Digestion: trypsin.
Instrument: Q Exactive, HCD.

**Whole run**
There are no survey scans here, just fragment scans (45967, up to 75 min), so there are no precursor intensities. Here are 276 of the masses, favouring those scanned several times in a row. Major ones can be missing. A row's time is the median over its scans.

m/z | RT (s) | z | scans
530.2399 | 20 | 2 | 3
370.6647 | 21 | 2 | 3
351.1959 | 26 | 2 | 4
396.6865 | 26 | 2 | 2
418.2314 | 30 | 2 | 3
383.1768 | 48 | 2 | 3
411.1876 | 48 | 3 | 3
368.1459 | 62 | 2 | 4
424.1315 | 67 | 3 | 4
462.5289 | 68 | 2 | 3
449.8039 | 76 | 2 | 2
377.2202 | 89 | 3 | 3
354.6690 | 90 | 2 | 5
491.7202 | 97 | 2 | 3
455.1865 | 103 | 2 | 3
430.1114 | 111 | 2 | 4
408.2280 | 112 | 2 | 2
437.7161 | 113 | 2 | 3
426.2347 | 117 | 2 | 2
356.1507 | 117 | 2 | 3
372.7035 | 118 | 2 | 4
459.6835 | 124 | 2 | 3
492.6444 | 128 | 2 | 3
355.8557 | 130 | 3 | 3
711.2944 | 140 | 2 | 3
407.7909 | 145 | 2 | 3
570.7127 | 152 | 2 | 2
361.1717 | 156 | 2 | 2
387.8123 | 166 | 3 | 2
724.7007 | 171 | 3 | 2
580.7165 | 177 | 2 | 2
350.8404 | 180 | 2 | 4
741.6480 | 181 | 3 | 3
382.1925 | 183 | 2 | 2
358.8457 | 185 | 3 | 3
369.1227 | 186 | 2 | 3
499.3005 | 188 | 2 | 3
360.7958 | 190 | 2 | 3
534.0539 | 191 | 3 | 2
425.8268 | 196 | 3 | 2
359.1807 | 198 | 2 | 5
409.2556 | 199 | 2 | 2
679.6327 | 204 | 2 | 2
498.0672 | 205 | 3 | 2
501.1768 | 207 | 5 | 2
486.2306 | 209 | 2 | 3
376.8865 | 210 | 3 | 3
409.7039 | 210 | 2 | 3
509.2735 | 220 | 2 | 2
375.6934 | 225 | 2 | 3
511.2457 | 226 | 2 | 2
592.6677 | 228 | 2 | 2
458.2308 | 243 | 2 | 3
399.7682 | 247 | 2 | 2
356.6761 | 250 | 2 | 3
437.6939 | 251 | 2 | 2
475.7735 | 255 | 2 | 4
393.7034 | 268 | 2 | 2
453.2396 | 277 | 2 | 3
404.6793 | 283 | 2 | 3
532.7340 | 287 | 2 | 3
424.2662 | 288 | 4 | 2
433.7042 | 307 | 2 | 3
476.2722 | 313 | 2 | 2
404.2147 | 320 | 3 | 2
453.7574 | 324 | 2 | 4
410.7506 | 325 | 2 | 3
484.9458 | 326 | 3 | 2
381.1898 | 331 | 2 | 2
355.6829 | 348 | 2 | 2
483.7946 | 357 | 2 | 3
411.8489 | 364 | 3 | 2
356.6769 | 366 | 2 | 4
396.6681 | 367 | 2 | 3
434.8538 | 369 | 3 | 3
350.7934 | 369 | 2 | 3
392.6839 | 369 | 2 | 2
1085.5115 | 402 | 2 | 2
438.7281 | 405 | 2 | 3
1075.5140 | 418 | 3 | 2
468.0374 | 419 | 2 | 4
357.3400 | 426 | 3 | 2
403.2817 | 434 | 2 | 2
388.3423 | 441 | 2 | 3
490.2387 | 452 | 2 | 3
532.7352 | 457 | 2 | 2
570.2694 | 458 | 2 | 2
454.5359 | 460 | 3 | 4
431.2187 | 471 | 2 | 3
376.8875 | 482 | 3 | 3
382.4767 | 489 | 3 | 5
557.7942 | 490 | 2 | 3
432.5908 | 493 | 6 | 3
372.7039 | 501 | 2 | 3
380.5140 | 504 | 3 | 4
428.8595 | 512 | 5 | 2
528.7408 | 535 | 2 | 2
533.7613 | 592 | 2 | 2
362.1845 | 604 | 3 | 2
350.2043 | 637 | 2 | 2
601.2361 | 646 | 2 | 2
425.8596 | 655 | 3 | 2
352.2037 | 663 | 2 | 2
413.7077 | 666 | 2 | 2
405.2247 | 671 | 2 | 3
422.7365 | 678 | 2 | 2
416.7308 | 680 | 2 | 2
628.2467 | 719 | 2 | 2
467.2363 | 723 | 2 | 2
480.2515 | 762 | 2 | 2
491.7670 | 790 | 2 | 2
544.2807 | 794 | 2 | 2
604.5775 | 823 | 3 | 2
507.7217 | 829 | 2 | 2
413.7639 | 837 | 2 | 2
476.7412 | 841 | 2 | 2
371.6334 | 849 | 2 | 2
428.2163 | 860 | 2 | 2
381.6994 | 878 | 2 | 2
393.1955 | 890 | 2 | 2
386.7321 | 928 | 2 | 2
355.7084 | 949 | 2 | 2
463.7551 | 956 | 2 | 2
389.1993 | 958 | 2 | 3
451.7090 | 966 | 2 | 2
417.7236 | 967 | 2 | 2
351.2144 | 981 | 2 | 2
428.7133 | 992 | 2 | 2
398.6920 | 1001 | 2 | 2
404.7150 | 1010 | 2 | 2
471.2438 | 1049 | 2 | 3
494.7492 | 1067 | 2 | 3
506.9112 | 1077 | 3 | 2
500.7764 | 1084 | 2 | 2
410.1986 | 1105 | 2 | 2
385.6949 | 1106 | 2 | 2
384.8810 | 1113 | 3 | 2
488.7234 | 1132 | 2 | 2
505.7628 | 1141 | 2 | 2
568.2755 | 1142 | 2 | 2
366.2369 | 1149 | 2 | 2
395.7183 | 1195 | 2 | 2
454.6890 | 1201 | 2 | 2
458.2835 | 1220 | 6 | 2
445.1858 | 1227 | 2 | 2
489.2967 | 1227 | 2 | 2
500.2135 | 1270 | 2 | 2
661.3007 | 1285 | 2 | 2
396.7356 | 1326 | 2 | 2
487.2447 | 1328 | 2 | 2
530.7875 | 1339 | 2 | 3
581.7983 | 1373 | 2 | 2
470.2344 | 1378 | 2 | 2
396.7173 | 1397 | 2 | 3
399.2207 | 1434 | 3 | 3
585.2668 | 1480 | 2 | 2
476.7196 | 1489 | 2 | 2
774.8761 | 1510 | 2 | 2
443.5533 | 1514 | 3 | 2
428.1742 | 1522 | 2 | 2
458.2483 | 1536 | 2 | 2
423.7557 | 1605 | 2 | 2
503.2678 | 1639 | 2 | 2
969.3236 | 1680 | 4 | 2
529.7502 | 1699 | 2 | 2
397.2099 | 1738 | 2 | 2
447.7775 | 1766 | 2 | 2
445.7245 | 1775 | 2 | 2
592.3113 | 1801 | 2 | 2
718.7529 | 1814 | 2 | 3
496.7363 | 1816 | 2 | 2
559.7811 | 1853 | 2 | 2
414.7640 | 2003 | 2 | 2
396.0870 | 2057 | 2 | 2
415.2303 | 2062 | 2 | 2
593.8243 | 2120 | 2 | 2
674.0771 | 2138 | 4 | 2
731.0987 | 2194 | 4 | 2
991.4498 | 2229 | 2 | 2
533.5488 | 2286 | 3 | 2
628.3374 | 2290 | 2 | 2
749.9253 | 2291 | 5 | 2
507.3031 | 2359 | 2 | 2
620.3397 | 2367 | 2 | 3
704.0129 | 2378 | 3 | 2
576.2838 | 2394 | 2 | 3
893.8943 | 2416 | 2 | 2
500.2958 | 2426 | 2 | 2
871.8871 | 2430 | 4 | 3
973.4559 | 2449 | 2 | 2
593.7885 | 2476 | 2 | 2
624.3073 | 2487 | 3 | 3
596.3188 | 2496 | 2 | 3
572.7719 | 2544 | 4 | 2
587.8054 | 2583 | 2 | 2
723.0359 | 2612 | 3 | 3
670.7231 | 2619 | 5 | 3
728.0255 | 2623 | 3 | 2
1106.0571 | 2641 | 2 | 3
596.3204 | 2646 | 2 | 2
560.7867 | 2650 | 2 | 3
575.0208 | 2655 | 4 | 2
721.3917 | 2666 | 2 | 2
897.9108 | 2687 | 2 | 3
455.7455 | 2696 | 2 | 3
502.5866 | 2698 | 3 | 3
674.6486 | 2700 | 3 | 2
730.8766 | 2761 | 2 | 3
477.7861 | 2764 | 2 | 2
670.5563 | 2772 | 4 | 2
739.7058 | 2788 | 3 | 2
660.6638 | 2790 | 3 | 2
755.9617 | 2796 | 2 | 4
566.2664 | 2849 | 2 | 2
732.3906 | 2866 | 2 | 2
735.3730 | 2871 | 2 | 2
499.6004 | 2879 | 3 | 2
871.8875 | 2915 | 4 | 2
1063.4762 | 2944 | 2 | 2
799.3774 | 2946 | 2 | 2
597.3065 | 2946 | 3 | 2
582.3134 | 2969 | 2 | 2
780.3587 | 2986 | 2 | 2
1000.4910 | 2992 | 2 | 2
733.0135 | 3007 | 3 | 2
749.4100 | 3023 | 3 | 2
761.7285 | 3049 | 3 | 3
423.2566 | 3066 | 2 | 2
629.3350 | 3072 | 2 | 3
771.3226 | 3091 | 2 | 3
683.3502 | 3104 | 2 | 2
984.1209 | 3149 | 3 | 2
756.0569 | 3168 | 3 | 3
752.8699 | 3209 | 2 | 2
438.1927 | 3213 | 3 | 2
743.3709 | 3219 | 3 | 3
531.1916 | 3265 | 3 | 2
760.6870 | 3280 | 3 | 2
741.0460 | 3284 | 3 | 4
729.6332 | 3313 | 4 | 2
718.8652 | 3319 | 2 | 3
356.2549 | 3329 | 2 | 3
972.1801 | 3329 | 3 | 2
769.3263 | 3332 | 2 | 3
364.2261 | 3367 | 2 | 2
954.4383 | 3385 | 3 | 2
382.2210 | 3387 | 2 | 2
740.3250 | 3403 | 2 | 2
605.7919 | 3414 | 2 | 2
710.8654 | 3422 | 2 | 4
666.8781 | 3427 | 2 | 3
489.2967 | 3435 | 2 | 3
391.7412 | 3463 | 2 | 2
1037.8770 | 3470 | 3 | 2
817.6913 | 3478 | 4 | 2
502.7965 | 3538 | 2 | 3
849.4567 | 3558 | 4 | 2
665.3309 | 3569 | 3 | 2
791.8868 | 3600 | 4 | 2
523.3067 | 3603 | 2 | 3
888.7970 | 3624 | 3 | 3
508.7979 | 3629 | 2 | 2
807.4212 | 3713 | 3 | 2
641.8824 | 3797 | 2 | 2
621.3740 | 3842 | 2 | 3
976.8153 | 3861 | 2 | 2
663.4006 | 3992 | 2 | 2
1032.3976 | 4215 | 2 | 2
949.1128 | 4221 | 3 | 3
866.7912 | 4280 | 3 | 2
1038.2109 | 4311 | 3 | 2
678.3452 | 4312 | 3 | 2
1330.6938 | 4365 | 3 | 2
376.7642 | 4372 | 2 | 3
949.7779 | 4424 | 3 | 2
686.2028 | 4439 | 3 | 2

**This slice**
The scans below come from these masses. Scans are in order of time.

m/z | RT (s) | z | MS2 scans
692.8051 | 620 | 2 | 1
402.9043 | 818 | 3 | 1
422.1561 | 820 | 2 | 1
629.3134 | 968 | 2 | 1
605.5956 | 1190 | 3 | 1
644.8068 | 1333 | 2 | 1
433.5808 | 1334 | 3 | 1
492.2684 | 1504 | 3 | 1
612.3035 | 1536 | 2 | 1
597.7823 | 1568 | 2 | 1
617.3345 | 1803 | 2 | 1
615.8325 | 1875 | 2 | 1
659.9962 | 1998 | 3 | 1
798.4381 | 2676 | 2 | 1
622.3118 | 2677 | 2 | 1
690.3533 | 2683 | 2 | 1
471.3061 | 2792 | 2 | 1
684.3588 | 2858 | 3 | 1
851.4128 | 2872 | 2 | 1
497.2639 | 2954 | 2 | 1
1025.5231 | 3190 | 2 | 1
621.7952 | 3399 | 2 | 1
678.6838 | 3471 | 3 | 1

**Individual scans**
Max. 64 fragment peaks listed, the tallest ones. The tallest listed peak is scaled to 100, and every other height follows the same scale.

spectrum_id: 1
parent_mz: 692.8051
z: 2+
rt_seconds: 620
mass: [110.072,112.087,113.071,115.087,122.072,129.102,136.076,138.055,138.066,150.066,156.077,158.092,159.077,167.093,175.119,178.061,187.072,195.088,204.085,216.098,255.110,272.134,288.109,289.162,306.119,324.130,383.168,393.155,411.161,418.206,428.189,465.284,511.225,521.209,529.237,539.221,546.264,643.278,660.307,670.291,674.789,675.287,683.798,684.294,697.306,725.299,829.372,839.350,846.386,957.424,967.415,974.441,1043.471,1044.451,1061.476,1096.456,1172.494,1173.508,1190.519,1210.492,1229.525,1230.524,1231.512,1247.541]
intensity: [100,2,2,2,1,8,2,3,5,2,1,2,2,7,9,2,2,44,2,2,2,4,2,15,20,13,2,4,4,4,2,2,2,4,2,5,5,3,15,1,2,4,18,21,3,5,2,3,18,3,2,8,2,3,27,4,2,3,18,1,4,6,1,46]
Best match: HGESQWNQENR
Match confidence: very strong, 99%
Competing matches: nothing close
Fragment assignments: imm. H (110.072), imm. R-NH3 (112.087), y1-NH3 (158.092), internal-GE-CO (159.077), a2 (167.093), y1 (175.119), internal-GE (187.072), b2 (195.088), internal-SQ (216.098), y2-NH3 (272.134), y2 (289.162), b3-H2O (306.119), b3 (324.130), a4 (383.168), b4-H2O (393.155), b4 (411.161), y3 (418.206), a5 (511.225), b5-H2O (521.209), y4-NH3 (529.237), b5 (539.221), y4 (546.264), y5-NH3 (643.278), y5 (660.307), precursor-H2O++ (683.798), precursor-NH3++ (684.294), a6 (697.306), b6 (725.299), b7 (839.350), y6 (846.386), y7-NH3 (957.424), y7 (974.441), y8-H2O (1043.471), y8-NH3 (1044.451), y8 (1061.476), b9 (1096.456), y9 (1190.519), b10 (1210.492), y10-H2O (1229.525), y10-NH3 (1230.524), y10 (1247.541)

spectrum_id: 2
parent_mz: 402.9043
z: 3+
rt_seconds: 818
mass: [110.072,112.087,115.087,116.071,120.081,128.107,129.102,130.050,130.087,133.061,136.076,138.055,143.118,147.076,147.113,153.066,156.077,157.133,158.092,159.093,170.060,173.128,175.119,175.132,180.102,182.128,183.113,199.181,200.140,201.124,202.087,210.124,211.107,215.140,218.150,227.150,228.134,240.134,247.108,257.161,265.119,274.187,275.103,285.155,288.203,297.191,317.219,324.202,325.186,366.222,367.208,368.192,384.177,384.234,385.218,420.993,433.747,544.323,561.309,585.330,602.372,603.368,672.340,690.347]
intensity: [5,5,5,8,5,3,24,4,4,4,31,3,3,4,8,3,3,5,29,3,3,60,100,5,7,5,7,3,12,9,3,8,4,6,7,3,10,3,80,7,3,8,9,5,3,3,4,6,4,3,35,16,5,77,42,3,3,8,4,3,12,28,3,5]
Best match: not identified

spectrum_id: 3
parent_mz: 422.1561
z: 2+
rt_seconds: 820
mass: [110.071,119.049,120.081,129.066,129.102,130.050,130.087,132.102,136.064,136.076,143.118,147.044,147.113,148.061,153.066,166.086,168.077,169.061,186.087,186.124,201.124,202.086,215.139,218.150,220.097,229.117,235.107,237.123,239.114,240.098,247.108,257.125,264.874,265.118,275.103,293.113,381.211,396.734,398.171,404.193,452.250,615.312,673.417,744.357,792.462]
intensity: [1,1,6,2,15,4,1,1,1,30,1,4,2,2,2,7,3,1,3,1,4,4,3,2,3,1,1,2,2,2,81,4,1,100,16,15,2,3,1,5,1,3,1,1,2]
Best match: none found

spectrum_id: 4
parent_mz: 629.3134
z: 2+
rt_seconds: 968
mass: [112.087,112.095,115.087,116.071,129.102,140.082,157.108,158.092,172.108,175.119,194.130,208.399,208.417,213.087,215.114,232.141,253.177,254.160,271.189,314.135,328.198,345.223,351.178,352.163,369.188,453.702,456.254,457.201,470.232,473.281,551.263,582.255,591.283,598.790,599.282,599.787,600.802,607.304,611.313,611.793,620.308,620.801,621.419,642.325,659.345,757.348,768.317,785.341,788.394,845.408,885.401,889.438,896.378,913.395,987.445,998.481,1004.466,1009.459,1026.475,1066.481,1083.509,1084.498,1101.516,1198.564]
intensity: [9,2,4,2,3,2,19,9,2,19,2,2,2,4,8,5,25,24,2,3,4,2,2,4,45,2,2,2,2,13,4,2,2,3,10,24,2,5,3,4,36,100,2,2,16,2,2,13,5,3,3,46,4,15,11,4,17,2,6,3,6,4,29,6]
Best match: RPDTEGEQLGR
Match confidence: very strong, 99%
Competing matches: nothing close
Fragment assignments: imm. R-NH3 (112.087), y1-H2O (157.108), y1-NH3 (158.092), y1 (175.119), internal-PD (213.087), y2-NH3 (215.114), y2 (232.141), b2 (254.160), internal-PDT (314.135), y3-NH3 (328.198), y3 (345.223), b3-H2O (351.178), b3-NH3 (352.163), b3 (369.188), y4-NH3 (456.254), b8++ (457.201), b4 (470.232), y4 (473.281), y10++ (551.263), b5-NH3 (582.255), b5 (599.282), precursor-H2O++ (620.308), precursor-NH3++ (620.801), y6-NH3 (642.325), y6 (659.345), a7 (757.348), b7-NH3 (768.317), b7 (785.341), y7 (788.394), a8 (885.401), y8 (889.438), b8-NH3 (896.378), b8 (913.395), y9-NH3 (987.445), y9 (1004.466), b9-NH3 (1009.459), b9 (1026.475), b10-NH3 (1066.481), b10 (1083.509), y10-NH3 (1084.498), y10 (1101.516)

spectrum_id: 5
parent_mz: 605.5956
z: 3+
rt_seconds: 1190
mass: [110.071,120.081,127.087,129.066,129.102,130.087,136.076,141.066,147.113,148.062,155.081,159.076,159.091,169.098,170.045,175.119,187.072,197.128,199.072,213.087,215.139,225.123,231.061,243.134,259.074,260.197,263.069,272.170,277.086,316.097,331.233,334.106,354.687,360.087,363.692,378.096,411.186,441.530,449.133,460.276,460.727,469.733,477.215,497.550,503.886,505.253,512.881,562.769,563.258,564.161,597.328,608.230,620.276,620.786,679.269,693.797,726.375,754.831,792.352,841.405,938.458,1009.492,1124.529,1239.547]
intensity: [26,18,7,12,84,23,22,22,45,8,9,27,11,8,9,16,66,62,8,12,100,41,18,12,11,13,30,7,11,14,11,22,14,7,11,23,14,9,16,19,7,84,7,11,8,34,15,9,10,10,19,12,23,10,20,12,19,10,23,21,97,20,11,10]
Best match: ELGEM[+15.9949]DDAPDEHEALK
Match confidence: very strong, 99%
Competing matches: nothing close
Fragment assignments: imm. H (110.071), y1-H2O (129.102), y1-NH3 (130.087), y1 (147.113), internal-GE-CO (159.076), internal-AP (169.098), internal-GE (187.072), internal-PD (213.087), a2 (215.139), b2-H2O (225.123), internal-DD (231.061), b2 (243.134), internal-EM[+15.9949]-H2O (259.074), y2 (260.197), internal-M[+15.9949]D (263.069), internal-EM[+15.9949] (277.086), internal-GEM[+15.9949]-H2O (316.097), y3 (331.233), internal-GEM[+15.9949] (334.106), y6-H2O++ (354.687), y6++ (363.692), internal-M[+15.9949]DD (378.096), b4-H2O (411.186), internal-GEM[+15.9949]D (449.133), y4 (460.276), y8-H2O++ (460.727), y8++ (469.733), y9++ (505.253), y10++ (562.769), y5 (597.328), internal-PDEHE (608.230), y11++ (620.276), internal-PDEHEA (679.269), y12++ (693.797), y6 (726.375), y7 (841.405), y8 (938.458), y9 (1009.492), y10 (1124.529), y11 (1239.547)

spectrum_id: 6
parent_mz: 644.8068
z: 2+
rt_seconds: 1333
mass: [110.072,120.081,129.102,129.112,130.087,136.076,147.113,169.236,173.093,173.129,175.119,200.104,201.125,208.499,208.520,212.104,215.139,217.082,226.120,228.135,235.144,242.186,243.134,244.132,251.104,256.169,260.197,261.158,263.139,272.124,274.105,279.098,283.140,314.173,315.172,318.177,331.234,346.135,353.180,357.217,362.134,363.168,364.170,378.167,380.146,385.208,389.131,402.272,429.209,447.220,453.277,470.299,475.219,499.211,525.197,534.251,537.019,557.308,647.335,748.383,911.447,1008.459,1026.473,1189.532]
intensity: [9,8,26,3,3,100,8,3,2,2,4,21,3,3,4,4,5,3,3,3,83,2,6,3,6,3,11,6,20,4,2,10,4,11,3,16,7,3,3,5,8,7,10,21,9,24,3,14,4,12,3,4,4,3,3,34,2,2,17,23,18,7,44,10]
Best match: VYDYTISEGNK
Match confidence: very strong, 99%
Competing matches: nothing close
Fragment assignments: y1-H2O (129.102), y1-NH3 (130.087), imm. Y (136.076), y1 (147.113), internal-IS-CO (173.129), internal-IS (201.125), internal-TI (215.139), internal-SE (217.082), a2 (235.144), y2-NH3 (244.132), internal-YD-CO (251.104), y2 (261.158), b2 (263.139), internal-SEG (274.105), internal-YD (279.098), y3 (318.177), internal-DYT-H2O (362.134), b3 (378.167), internal-DYT (380.146), y4-H2O (429.209), y4 (447.220), y5 (534.251), y6 (647.335), y7 (748.383), y8 (911.447), y9-H2O (1008.459), y9 (1026.473), y10 (1189.532)

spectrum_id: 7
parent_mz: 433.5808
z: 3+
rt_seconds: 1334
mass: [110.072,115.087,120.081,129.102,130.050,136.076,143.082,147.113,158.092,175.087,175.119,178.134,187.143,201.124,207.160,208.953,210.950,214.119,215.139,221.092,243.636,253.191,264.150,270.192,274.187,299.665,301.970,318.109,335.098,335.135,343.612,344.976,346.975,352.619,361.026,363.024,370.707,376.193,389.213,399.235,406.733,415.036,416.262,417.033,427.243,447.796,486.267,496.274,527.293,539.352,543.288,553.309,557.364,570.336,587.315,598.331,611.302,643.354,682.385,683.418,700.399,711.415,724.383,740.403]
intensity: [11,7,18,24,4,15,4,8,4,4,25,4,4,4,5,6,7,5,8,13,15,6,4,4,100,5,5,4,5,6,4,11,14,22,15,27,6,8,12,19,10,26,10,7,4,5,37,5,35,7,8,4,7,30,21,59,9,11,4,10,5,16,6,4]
Best match: RLEQALTPDVR selected as M+1
Match confidence: very strong, 99%
Competing matches: nothing close
Fragment assignments: y1-NH3 (158.092), y1 (175.119), internal-LT-CO (187.143), internal-LT (215.139), y4++ (243.636), b4++ (264.150), b2 (270.192), y2 (274.187), b5++ (299.665), y3 (389.213), b3 (399.235), b7++ (406.733), precursor-H2O+++ (427.243), y4 (486.267), b4 (527.293), b10-H2O++ (553.309), a5 (570.336), y5 (587.315), b5 (598.331), y6-H2O (682.385), a6 (683.418), y6 (700.399), b6 (711.415)

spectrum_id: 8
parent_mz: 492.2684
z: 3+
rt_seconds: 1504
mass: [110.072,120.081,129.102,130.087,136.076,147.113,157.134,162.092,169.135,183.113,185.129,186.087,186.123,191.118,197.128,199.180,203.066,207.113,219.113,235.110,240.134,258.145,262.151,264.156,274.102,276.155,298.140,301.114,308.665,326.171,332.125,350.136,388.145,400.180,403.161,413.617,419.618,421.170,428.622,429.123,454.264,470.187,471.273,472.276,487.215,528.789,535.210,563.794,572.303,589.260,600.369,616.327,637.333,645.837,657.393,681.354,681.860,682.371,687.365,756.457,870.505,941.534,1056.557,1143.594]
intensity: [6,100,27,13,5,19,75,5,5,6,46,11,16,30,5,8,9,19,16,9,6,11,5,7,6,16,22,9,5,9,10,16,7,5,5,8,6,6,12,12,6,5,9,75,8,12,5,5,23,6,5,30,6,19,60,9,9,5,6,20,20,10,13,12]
Best match: IAFSDANVGKPVEK
Match confidence: very strong, 99%
Competing matches: nothing close
Fragment assignments: imm. F (120.081), y1-H2O (129.102), y1-NH3 (130.087), y1 (147.113), a2 (157.134), internal-PV-CO (169.135), b2 (185.129), internal-AN (186.087), internal-GK (186.123), internal-AF-CO (191.118), internal-PV (197.128), internal-SD (203.066), internal-FS-CO (207.113), internal-AF (219.113), internal-FS (235.110), y2-H2O (258.145), internal-SDA (274.102), y2 (276.155), internal-DAN (301.114), internal-PVE (326.171), internal-FSD-H2O (332.125), internal-FSD (350.136), internal-SDAN (388.145), internal-DANV (400.180), internal-AFSD (421.170), y4-H2O (454.264), y9++ (471.273), y4 (472.276), y10++ (528.789), y11-NH3++ (563.794), y11++ (572.303), y5 (600.369), y12++ (645.837), y6 (657.393), y13++ (681.354), y13++ isotope (681.860), y7 (756.457), y8 (870.505), y9 (941.534), y10 (1056.557), y11 (1143.594)

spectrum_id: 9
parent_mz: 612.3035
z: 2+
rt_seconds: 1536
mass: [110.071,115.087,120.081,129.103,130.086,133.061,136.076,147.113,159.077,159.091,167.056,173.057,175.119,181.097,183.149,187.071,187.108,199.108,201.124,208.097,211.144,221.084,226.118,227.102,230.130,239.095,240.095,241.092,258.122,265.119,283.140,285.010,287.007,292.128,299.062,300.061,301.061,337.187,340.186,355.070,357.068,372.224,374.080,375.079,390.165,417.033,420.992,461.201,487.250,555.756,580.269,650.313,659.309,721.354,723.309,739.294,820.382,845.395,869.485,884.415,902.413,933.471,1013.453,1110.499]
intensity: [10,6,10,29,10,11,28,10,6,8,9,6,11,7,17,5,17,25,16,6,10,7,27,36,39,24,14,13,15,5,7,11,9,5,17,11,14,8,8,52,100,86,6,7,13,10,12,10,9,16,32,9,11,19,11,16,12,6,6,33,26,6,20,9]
Best match: LPEYAYDPQK
Match confidence: very strong, 99%
Competing matches: nothing close
Fragment assignments: y1-H2O (129.103), y1-NH3 (130.086), imm. Y (136.076), y1 (147.113), a2 (183.149), b2 (211.144), b3 (340.186), y3 (372.224), internal-PEY (390.165), internal-PEYA (461.201), y4 (487.250), y9++ (555.756), y5 (650.313), y6 (721.354), internal-PEYAYD (739.294), y7 (884.415), y8 (1013.453), y9 (1110.499)

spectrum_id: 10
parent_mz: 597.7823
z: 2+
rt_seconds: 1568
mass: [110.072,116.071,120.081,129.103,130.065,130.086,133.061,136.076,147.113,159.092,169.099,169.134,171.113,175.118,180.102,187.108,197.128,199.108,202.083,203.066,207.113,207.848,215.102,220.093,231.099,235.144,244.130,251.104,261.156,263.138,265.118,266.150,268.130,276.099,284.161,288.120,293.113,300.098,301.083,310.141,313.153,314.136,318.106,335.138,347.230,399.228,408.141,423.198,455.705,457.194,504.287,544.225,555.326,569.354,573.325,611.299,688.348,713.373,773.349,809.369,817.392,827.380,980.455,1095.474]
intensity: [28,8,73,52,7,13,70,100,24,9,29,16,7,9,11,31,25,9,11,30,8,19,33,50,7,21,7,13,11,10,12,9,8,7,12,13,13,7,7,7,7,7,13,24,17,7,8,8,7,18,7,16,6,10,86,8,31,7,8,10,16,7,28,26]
Best match: VDYEDPESLK
Match confidence: very strong, 99%
Competing matches: nothing close
Fragment assignments: y1-H2O (129.103), y1-NH3 (130.086), imm. Y (136.076), y1 (147.113), a2 (187.108), b2 (215.102), internal-PES (314.136), y3 (347.230), internal-DYE (408.141), y5 (573.325), y6 (688.348), y7 (817.392), y8 (980.455), y9 (1095.474)

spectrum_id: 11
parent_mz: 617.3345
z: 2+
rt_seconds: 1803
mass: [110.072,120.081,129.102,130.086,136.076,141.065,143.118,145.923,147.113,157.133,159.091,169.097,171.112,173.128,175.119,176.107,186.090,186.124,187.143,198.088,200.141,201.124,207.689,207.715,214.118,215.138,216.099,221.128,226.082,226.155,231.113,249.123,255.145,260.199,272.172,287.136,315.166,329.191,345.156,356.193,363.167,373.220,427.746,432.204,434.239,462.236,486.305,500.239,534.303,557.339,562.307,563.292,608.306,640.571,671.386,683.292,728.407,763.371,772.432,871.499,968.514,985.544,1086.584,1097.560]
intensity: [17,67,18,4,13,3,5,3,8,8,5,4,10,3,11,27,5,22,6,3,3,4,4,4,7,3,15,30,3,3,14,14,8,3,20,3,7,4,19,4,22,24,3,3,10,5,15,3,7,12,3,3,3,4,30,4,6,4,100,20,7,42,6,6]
Best match: FTNVTNAITPR
Match confidence: very strong, 99%
Competing matches: nothing close
Fragment assignments: imm. F (120.081), internal-VT-CO (173.128), y1 (175.119), internal-NV-CO (186.124), internal-IT-CO (187.143), internal-TN-H2O (198.088), internal-VT (201.124), internal-NV (214.118), internal-IT (215.138), internal-TN (216.099), a2 (221.128), b2-H2O (231.113), b2 (249.123), y2-NH3 (255.145), y2 (272.172), internal-TNA (287.136), internal-TNV (315.166), b3-H2O (345.156), y3-NH3 (356.193), b3 (363.167), y3 (373.220), y8-NH3++ (427.746), a4 (434.239), b4 (462.236), y4 (486.305), y5 (557.339), y6 (671.386), y7 (772.432), y8 (871.499), y9-NH3 (968.514), y9 (985.544), y10 (1086.584)

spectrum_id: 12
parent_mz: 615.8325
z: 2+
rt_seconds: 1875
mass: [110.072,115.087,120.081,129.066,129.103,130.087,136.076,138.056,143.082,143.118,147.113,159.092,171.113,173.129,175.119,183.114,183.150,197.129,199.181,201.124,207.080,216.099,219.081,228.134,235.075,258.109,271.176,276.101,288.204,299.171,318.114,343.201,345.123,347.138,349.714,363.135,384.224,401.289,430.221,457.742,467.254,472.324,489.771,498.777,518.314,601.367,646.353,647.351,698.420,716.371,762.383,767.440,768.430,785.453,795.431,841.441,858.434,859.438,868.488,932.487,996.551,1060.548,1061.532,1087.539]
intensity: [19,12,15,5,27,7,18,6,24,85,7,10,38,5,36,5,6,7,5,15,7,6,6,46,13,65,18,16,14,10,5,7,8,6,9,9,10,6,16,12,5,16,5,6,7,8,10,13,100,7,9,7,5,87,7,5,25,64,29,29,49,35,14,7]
Best match: AVGAM[+15.9949]SPEAILR
Match confidence: very strong, 99%
Competing matches: nothing close
Fragment assignments: internal-GA (129.066), a2 (143.118), b2 (171.113), y1 (175.119), internal-M[+15.9949]S-CO (207.080), internal-AM[+15.9949] (219.081), b3 (228.134), internal-M[+15.9949]S (235.075), y2-NH3 (271.176), internal-GAM[+15.9949] (276.101), y2 (288.204), b4 (299.171), y6++ (349.714), internal-GAM[+15.9949]S (363.135), y7-H2O++ (384.224), y3 (401.289), y8-H2O++ (457.742), y4 (472.324), y5 (601.367), y6 (698.420), y7-H2O (767.440), y7-NH3 (768.430), y7 (785.453), y8-CH4SO (868.488), y8 (932.487), y10-CH4SO (996.551), y10 (1060.548)

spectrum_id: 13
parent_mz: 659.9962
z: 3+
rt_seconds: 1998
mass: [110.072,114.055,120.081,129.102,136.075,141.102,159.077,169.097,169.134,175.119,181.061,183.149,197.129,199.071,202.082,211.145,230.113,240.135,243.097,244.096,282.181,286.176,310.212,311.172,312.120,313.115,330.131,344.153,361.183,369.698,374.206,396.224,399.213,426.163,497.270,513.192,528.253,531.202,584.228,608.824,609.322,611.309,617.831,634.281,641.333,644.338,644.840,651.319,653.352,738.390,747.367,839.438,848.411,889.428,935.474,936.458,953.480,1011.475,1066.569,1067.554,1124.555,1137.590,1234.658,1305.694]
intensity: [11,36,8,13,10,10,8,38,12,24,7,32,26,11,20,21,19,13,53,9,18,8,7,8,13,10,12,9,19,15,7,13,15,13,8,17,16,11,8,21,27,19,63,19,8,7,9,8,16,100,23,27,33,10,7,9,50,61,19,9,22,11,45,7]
Best match: [+42.0106]-AESNSAAAPALNTPIESHR
Match confidence: very strong, 99%
Competing matches: nothing close
Fragment assignments: imm. H (110.072), b1 (114.055), internal-AP-CO (141.102), internal-SA (159.077), internal-AP (169.097), y1 (175.119), internal-PI-CO (183.149), internal-SN (202.082), internal-PI (211.145), internal-SAA (230.113), internal-AAP (240.135), b2 (243.097), internal-PAL (282.181), internal-AAAP (311.172), b3-H2O (312.120), b3 (330.131), y6-NH3++ (361.183), y6++ (369.698), internal-PALN (396.224), y3 (399.213), b4-H2O (426.163), internal-PALNT (497.270), b5-H2O (513.192), y4 (528.253), b5 (531.202), b6-H2O (584.228), y11-H2O++ (608.824), y11-NH3++ (609.322), y11++ (617.831), y5 (641.333), y12-H2O++ (644.338), y12-NH3++ (644.840), y12++ (653.352), y6 (738.390), y7 (839.438), y8-H2O (935.474), y8-NH3 (936.458), y8 (953.480), y9 (1066.569), y11 (1234.658), y12 (1305.694)

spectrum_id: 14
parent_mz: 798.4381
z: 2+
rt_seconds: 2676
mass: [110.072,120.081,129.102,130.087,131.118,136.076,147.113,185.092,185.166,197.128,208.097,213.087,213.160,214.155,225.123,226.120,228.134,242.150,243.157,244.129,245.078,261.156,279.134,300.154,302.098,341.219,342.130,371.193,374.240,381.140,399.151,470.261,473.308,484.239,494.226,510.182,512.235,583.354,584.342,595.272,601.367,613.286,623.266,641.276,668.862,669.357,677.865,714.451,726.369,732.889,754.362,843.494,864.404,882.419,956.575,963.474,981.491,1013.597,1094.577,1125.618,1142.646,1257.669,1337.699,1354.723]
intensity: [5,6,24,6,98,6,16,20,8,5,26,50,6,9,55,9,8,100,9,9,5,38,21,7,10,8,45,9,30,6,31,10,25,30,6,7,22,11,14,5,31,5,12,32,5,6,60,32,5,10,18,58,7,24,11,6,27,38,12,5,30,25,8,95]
Best match: LQPDEGIEIQVLNK
Match confidence: very strong, 99%
Competing matches: nothing close
Fragment assignments: y1-H2O (129.102), y1-NH3 (130.087), y1 (147.113), internal-PD-CO (185.092), internal-VL-CO (185.166), internal-PD (213.087), internal-VL (213.160), a2 (214.155), b2-NH3 (225.123), internal-QP (226.120), internal-QV (228.134), b2 (242.150), y2-NH3 (244.129), internal-DE (245.078), y2 (261.156), internal-EGI (300.154), internal-DEG (302.098), internal-IQV (341.219), internal-PDE (342.130), internal-EIQ (371.193), y3 (374.240), internal-PDEG (399.151), internal-EIQV (470.261), y4 (473.308), internal-PDEGI (512.235), y5-NH3 (584.342), y5 (601.367), b6-NH3 (623.266), internal-PDEGIE (641.276), y12-H2O++ (668.862), y12-NH3++ (669.357), y12++ (677.865), y6 (714.451), y13-H2O++ (732.889), y7 (843.494), b8-H2O (864.404), b8 (882.419), y8 (956.575), y9 (1013.597), y10-NH3 (1125.618), y10 (1142.646), y11 (1257.669), y12-NH3 (1337.699), y12 (1354.723)

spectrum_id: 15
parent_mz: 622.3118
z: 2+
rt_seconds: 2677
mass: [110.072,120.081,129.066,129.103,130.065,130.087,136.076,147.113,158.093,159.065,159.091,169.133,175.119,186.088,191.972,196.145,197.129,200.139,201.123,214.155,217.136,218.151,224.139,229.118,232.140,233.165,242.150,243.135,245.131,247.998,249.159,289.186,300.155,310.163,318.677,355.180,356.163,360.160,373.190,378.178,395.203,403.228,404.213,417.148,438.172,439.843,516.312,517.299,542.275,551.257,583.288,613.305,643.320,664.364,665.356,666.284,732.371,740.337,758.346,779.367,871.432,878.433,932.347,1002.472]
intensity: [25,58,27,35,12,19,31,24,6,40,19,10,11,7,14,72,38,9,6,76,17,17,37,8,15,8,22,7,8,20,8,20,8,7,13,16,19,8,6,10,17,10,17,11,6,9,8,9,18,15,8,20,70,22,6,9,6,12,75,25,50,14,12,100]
Best match: QIMLDTFYGR
Match confidence: very strong, 99%
Competing matches: nothing close
Fragment assignments: imm. F (120.081), imm. Y (136.076), y1-NH3 (158.093), y1 (175.119), internal-LD-CO (201.123), a2 (214.155), internal-IM-CO (217.136), b2-H2O (224.139), internal-LD (229.118), y2 (232.140), b2 (242.150), internal-IM (245.131), b3-H2O (355.180), b3-NH3 (356.163), internal-MLD (360.160), b3 (373.190), y3-NH3 (378.178), y3 (395.203), y4 (542.275), b5-H2O (583.288), precursor-H2O++ (613.305), y5 (643.320), y6-H2O (740.337), y6 (758.346), y7 (871.432), y8 (1002.472)

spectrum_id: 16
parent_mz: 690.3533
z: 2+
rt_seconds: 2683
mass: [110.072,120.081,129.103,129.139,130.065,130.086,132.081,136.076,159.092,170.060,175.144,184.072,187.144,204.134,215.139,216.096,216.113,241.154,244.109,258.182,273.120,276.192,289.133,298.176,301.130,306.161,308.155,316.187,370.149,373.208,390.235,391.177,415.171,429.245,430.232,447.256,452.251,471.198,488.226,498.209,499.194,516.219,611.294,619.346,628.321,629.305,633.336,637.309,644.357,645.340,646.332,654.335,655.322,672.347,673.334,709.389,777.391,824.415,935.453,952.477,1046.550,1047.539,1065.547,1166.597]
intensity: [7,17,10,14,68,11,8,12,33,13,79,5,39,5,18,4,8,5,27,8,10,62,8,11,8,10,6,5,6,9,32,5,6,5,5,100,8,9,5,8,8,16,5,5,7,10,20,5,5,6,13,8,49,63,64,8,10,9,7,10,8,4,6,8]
Best match: WFGLQESGSALGK
Match confidence: strong, 90%
Competing matches: nothing close
Fragment assignments: imm. F (120.081), y1-H2O (129.103), y1-NH3 (130.086), imm. W (159.092), y2 (204.134), a2 (306.161), b3 (391.177), y7 (619.346), y11 (1046.550)

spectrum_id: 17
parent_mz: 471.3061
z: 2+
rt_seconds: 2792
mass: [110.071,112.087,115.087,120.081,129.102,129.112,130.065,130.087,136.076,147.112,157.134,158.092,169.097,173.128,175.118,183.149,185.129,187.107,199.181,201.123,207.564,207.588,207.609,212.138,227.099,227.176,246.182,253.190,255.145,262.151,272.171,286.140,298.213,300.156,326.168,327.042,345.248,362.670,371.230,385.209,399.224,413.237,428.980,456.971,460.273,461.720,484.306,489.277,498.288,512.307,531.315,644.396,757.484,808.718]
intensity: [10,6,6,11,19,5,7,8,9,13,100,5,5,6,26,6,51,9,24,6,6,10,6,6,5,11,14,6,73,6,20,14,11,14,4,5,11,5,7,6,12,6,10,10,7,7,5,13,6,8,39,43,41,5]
Best match: ALLLADVVK
Match confidence: very strong, 99%
Competing matches: nothing close
Fragment assignments: y1-H2O (129.102), y1-NH3 (130.087), y1 (147.112), a2 (157.134), b2 (185.129), internal-LL-CO (199.181), internal-LL (227.176), y2 (246.182), internal-ADV (286.140), b3 (298.213), internal-LAD (300.156), y3 (345.248), internal-ADVV (385.209), internal-LADV (399.224), internal-LLAD (413.237), y4 (460.273), y5 (531.315), y6 (644.396), y7 (757.484)

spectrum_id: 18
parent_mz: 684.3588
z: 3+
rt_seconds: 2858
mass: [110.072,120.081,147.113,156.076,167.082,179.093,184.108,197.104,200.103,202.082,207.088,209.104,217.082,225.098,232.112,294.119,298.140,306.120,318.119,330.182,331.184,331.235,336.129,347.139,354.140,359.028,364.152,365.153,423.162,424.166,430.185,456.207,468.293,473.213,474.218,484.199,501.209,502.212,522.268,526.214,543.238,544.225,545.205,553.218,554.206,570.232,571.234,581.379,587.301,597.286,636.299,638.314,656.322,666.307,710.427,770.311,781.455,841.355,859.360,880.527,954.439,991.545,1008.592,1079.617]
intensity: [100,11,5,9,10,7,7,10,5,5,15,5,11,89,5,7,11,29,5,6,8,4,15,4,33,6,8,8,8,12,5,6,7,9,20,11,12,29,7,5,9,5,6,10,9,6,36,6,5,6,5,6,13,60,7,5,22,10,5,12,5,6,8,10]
Best match: QMSNTPEALAQVAELHALK
Match confidence: very strong, 99%
Competing matches: nothing close
Fragment assignments: imm. H (110.072), y1 (147.113), a2 (232.112), internal-PEA (298.140), y3 (331.235), b3 (347.139), y4 (468.293), b5-H2O (544.225), b5-NH3 (545.205), y5 (581.379), y6 (710.427), b7-H2O (770.311), y7 (781.455), b8-H2O (841.355), b8 (859.360), y8 (880.527), b9-H2O (954.439), y9-NH3 (991.545), y9 (1008.592), y10 (1079.617)

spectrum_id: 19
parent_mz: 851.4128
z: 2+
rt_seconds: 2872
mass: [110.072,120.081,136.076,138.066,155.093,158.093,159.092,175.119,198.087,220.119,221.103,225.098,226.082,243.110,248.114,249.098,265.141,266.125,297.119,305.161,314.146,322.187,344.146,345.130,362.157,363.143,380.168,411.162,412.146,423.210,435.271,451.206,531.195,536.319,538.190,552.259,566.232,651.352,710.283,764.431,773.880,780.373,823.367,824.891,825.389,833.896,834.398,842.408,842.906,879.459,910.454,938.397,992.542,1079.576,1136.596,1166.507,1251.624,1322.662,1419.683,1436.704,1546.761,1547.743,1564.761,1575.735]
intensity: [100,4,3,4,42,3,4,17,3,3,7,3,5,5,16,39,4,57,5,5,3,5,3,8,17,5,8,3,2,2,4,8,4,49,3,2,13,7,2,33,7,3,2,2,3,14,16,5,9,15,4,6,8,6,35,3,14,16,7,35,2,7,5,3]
Best match: HQNADGSIDLDTLFR
Match confidence: very strong, 99%
Competing matches: nothing close
Fragment assignments: imm. H (110.072), imm. F (120.081), y1-NH3 (158.093), y1 (175.119), internal-QN (243.110), b2-H2O (248.114), b2-NH3 (249.098), b2 (266.125), y2-NH3 (305.161), internal-QNA (314.146), y2 (322.187), internal-DLD (344.146), b3-H2O (362.157), b3-NH3 (363.143), b3 (380.168), a4 (423.210), y3 (435.271), b4 (451.206), y4 (536.319), b5 (566.232), y5 (651.352), b7 (710.283), y6 (764.431), y14-H2O++ (773.880), b8 (823.367), precursor-H2O++ (842.408), precursor-NH3++ (842.906), y7 (879.459), b9 (938.397), y8 (992.542), y9 (1079.576), y10 (1136.596), b11 (1166.507), y11 (1251.624), y12 (1322.662), y13-NH3 (1419.683), y13 (1436.704), y14-H2O (1546.761), y14-NH3 (1547.743), y14 (1564.761)

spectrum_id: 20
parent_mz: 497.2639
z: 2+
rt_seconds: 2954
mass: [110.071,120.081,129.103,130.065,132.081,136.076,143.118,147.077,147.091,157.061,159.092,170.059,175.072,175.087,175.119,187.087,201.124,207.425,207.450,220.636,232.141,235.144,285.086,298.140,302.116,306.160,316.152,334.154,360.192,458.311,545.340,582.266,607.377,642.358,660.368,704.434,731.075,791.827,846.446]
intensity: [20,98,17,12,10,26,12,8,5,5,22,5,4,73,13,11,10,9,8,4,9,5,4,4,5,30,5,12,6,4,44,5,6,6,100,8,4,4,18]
Best match: FWDSLLGR
Match confidence: very strong, 99%
Competing matches: nothing close
Fragment assignments: imm. F (120.081), imm. W (159.092), y1 (175.119), internal-SL (201.124), y2 (232.141), internal-DSL-H2O (298.140), internal-WD (302.116), a2 (306.160), internal-DSL (316.152), b2 (334.154), y4 (458.311), y5 (545.340), y6-H2O (642.358), y6 (660.368), y7 (846.446)

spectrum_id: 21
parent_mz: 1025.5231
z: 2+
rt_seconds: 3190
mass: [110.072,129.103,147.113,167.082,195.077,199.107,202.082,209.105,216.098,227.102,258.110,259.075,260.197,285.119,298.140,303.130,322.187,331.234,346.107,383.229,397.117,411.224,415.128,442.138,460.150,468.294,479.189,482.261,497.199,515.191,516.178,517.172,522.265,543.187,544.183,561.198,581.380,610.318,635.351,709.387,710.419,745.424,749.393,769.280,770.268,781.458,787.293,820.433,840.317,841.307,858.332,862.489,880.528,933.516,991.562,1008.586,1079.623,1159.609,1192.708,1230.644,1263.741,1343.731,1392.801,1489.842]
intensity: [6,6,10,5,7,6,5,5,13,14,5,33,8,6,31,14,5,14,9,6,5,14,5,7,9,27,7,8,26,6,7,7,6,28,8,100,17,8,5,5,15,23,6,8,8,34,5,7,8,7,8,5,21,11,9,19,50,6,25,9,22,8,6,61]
Against scan 18, this peptide measures about 1.02 Da lighter. Shared peaks include that scan's y3, y4, y5, y6, y7, y8, y9 and y10. Moved by the same mass: that scan's b3 to 346.107, b8 to 858.332.
Best match: [-17.0265]-QM[+15.9949]SNTPEALAQVAELHALK
Match confidence: very strong, 99%
Competing matches: nothing close
Fragment assignments: imm. H (110.072), y1-H2O (129.103), y1 (147.113), b2-CH4SO (195.077), internal-TP (199.107), internal-SN (202.082), internal-HA (209.105), internal-NT (216.098), internal-PE (227.102), b2 (259.075), y2 (260.197), internal-SNT-H2O (285.119), internal-PEA (298.140), internal-SNT (303.130), internal-LHA (322.187), y3 (331.234), b3 (346.107), internal-PEAL (411.224), b4-H2O (442.138), b4 (460.150), y4 (468.294), internal-PEALA (482.261), b5-CH4SO (497.199), b5-H2O (543.187), b5 (561.198), y5 (581.380), internal-PEALAQ (610.318), y6 (710.419), y14++ (745.424), b7-H2O (769.280), b7-NH3 (770.268), y7 (781.458), b7 (787.293), b8-H2O (840.317), b8-NH3 (841.307), b8 (858.332), y8 (880.528), y9-NH3 (991.562), y9 (1008.586), y10 (1079.623), y11 (1192.708), y12 (1263.741), y14 (1489.842)

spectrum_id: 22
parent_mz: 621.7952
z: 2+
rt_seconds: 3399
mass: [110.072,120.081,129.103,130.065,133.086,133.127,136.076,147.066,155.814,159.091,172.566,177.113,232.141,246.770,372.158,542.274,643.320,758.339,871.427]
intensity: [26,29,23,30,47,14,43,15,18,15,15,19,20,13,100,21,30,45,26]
Against scan 15, this peptide measures about 1.03 Da lighter. Shared peaks include that scan's y2, y4, y5, y6 and y7. Shifted by that mass: scan 15's b3 to 372.158.
Best match: [-17.0265]-QIM[+15.9949]LDTFYGR
Match confidence: very strong, 99%
Competing matches: nothing close
Fragment assignments: imm. F (120.081), imm. Y (136.076), y2 (232.141), b3 (372.158), y4 (542.274), y5 (643.320), y6 (758.339), y7 (871.427)

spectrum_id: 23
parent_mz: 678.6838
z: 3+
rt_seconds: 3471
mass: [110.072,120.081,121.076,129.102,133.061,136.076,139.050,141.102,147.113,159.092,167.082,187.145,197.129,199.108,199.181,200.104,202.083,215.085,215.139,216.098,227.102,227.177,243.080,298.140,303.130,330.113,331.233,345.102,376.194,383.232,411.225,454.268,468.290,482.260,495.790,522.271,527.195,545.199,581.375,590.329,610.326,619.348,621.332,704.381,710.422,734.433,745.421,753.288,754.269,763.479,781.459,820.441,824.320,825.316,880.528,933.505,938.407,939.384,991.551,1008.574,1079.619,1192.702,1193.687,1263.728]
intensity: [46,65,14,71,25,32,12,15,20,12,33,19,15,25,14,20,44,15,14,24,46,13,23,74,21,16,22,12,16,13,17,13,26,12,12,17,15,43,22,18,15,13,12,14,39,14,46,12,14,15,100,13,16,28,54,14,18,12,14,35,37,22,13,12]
Compared with scan 21, the neutral mass is about 16.00 Da lighter. Shared peaks include that scan's y6, y7, y8, y9, y10, y11, y12 and y14++. Shifted by that mass: scan 21's b2 to 243.080, b3 to 330.113, b5 to 545.199.
Best match: [-17.0265]-QMSNTPEALAQVAELHALK
Match confidence: very strong, 99%
Competing matches: nothing close
Fragment assignments: imm. H (110.072), y1-H2O (129.102), y1 (147.113), internal-TP (199.108), internal-AQ (200.104), internal-SN (202.083), a2 (215.085), internal-NT (216.098), internal-PE (227.102), b2 (243.080), internal-PEA (298.140), internal-SNT (303.130), b3 (330.113), y3 (331.233), internal-PEAL (411.225), y4 (468.290), internal-PEALA (482.260), y9-H2O++ (495.790), b5-H2O (527.195), b5 (545.199), y5 (581.375), y6 (710.422), y14++ (745.421), b7-H2O (753.288), b7-NH3 (754.269), y7 (781.459), b8-H2O (824.320), b8-NH3 (825.316), y8 (880.528), b9-NH3 (938.407), y9-NH3 (991.551), y9 (1008.574), y10 (1079.619), y11 (1192.702), y12 (1263.728)

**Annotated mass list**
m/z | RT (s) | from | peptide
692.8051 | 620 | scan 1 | HGESQWNQENR
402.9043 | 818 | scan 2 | no label
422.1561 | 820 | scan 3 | no label
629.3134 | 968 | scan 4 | RPDTEGEQLGR
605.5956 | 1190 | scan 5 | ELGEM[+15.9949]DDAPDEHEALK
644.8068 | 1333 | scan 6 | VYDYTISEGNK
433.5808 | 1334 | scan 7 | RLEQALTPDVR selected as M+1
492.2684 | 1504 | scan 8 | IAFSDANVGKPVEK
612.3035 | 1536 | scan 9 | LPEYAYDPQK
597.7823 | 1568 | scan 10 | VDYEDPESLK
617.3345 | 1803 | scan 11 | FTNVTNAITPR
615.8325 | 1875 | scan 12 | AVGAM[+15.9949]SPEAILR
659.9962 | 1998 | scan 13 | [+42.0106]-AESNSAAAPALNTPIESHR
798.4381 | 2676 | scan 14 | LQPDEGIEIQVLNK
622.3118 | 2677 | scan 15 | QIMLDTFYGR
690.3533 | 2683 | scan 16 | WFGLQESGSALGK
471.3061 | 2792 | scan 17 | ALLLADVVK
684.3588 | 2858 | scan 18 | QMSNTPEALAQVAELHALK
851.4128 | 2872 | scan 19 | HQNADGSIDLDTLFR
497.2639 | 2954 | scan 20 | FWDSLLGR
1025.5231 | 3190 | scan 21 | [-17.0265]-QM[+15.9949]SNTPEALAQVAELHALK
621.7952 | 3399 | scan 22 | [-17.0265]-QIM[+15.9949]LDTFYGR
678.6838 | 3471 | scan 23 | [-17.0265]-QMSNTPEALAQVAELHALK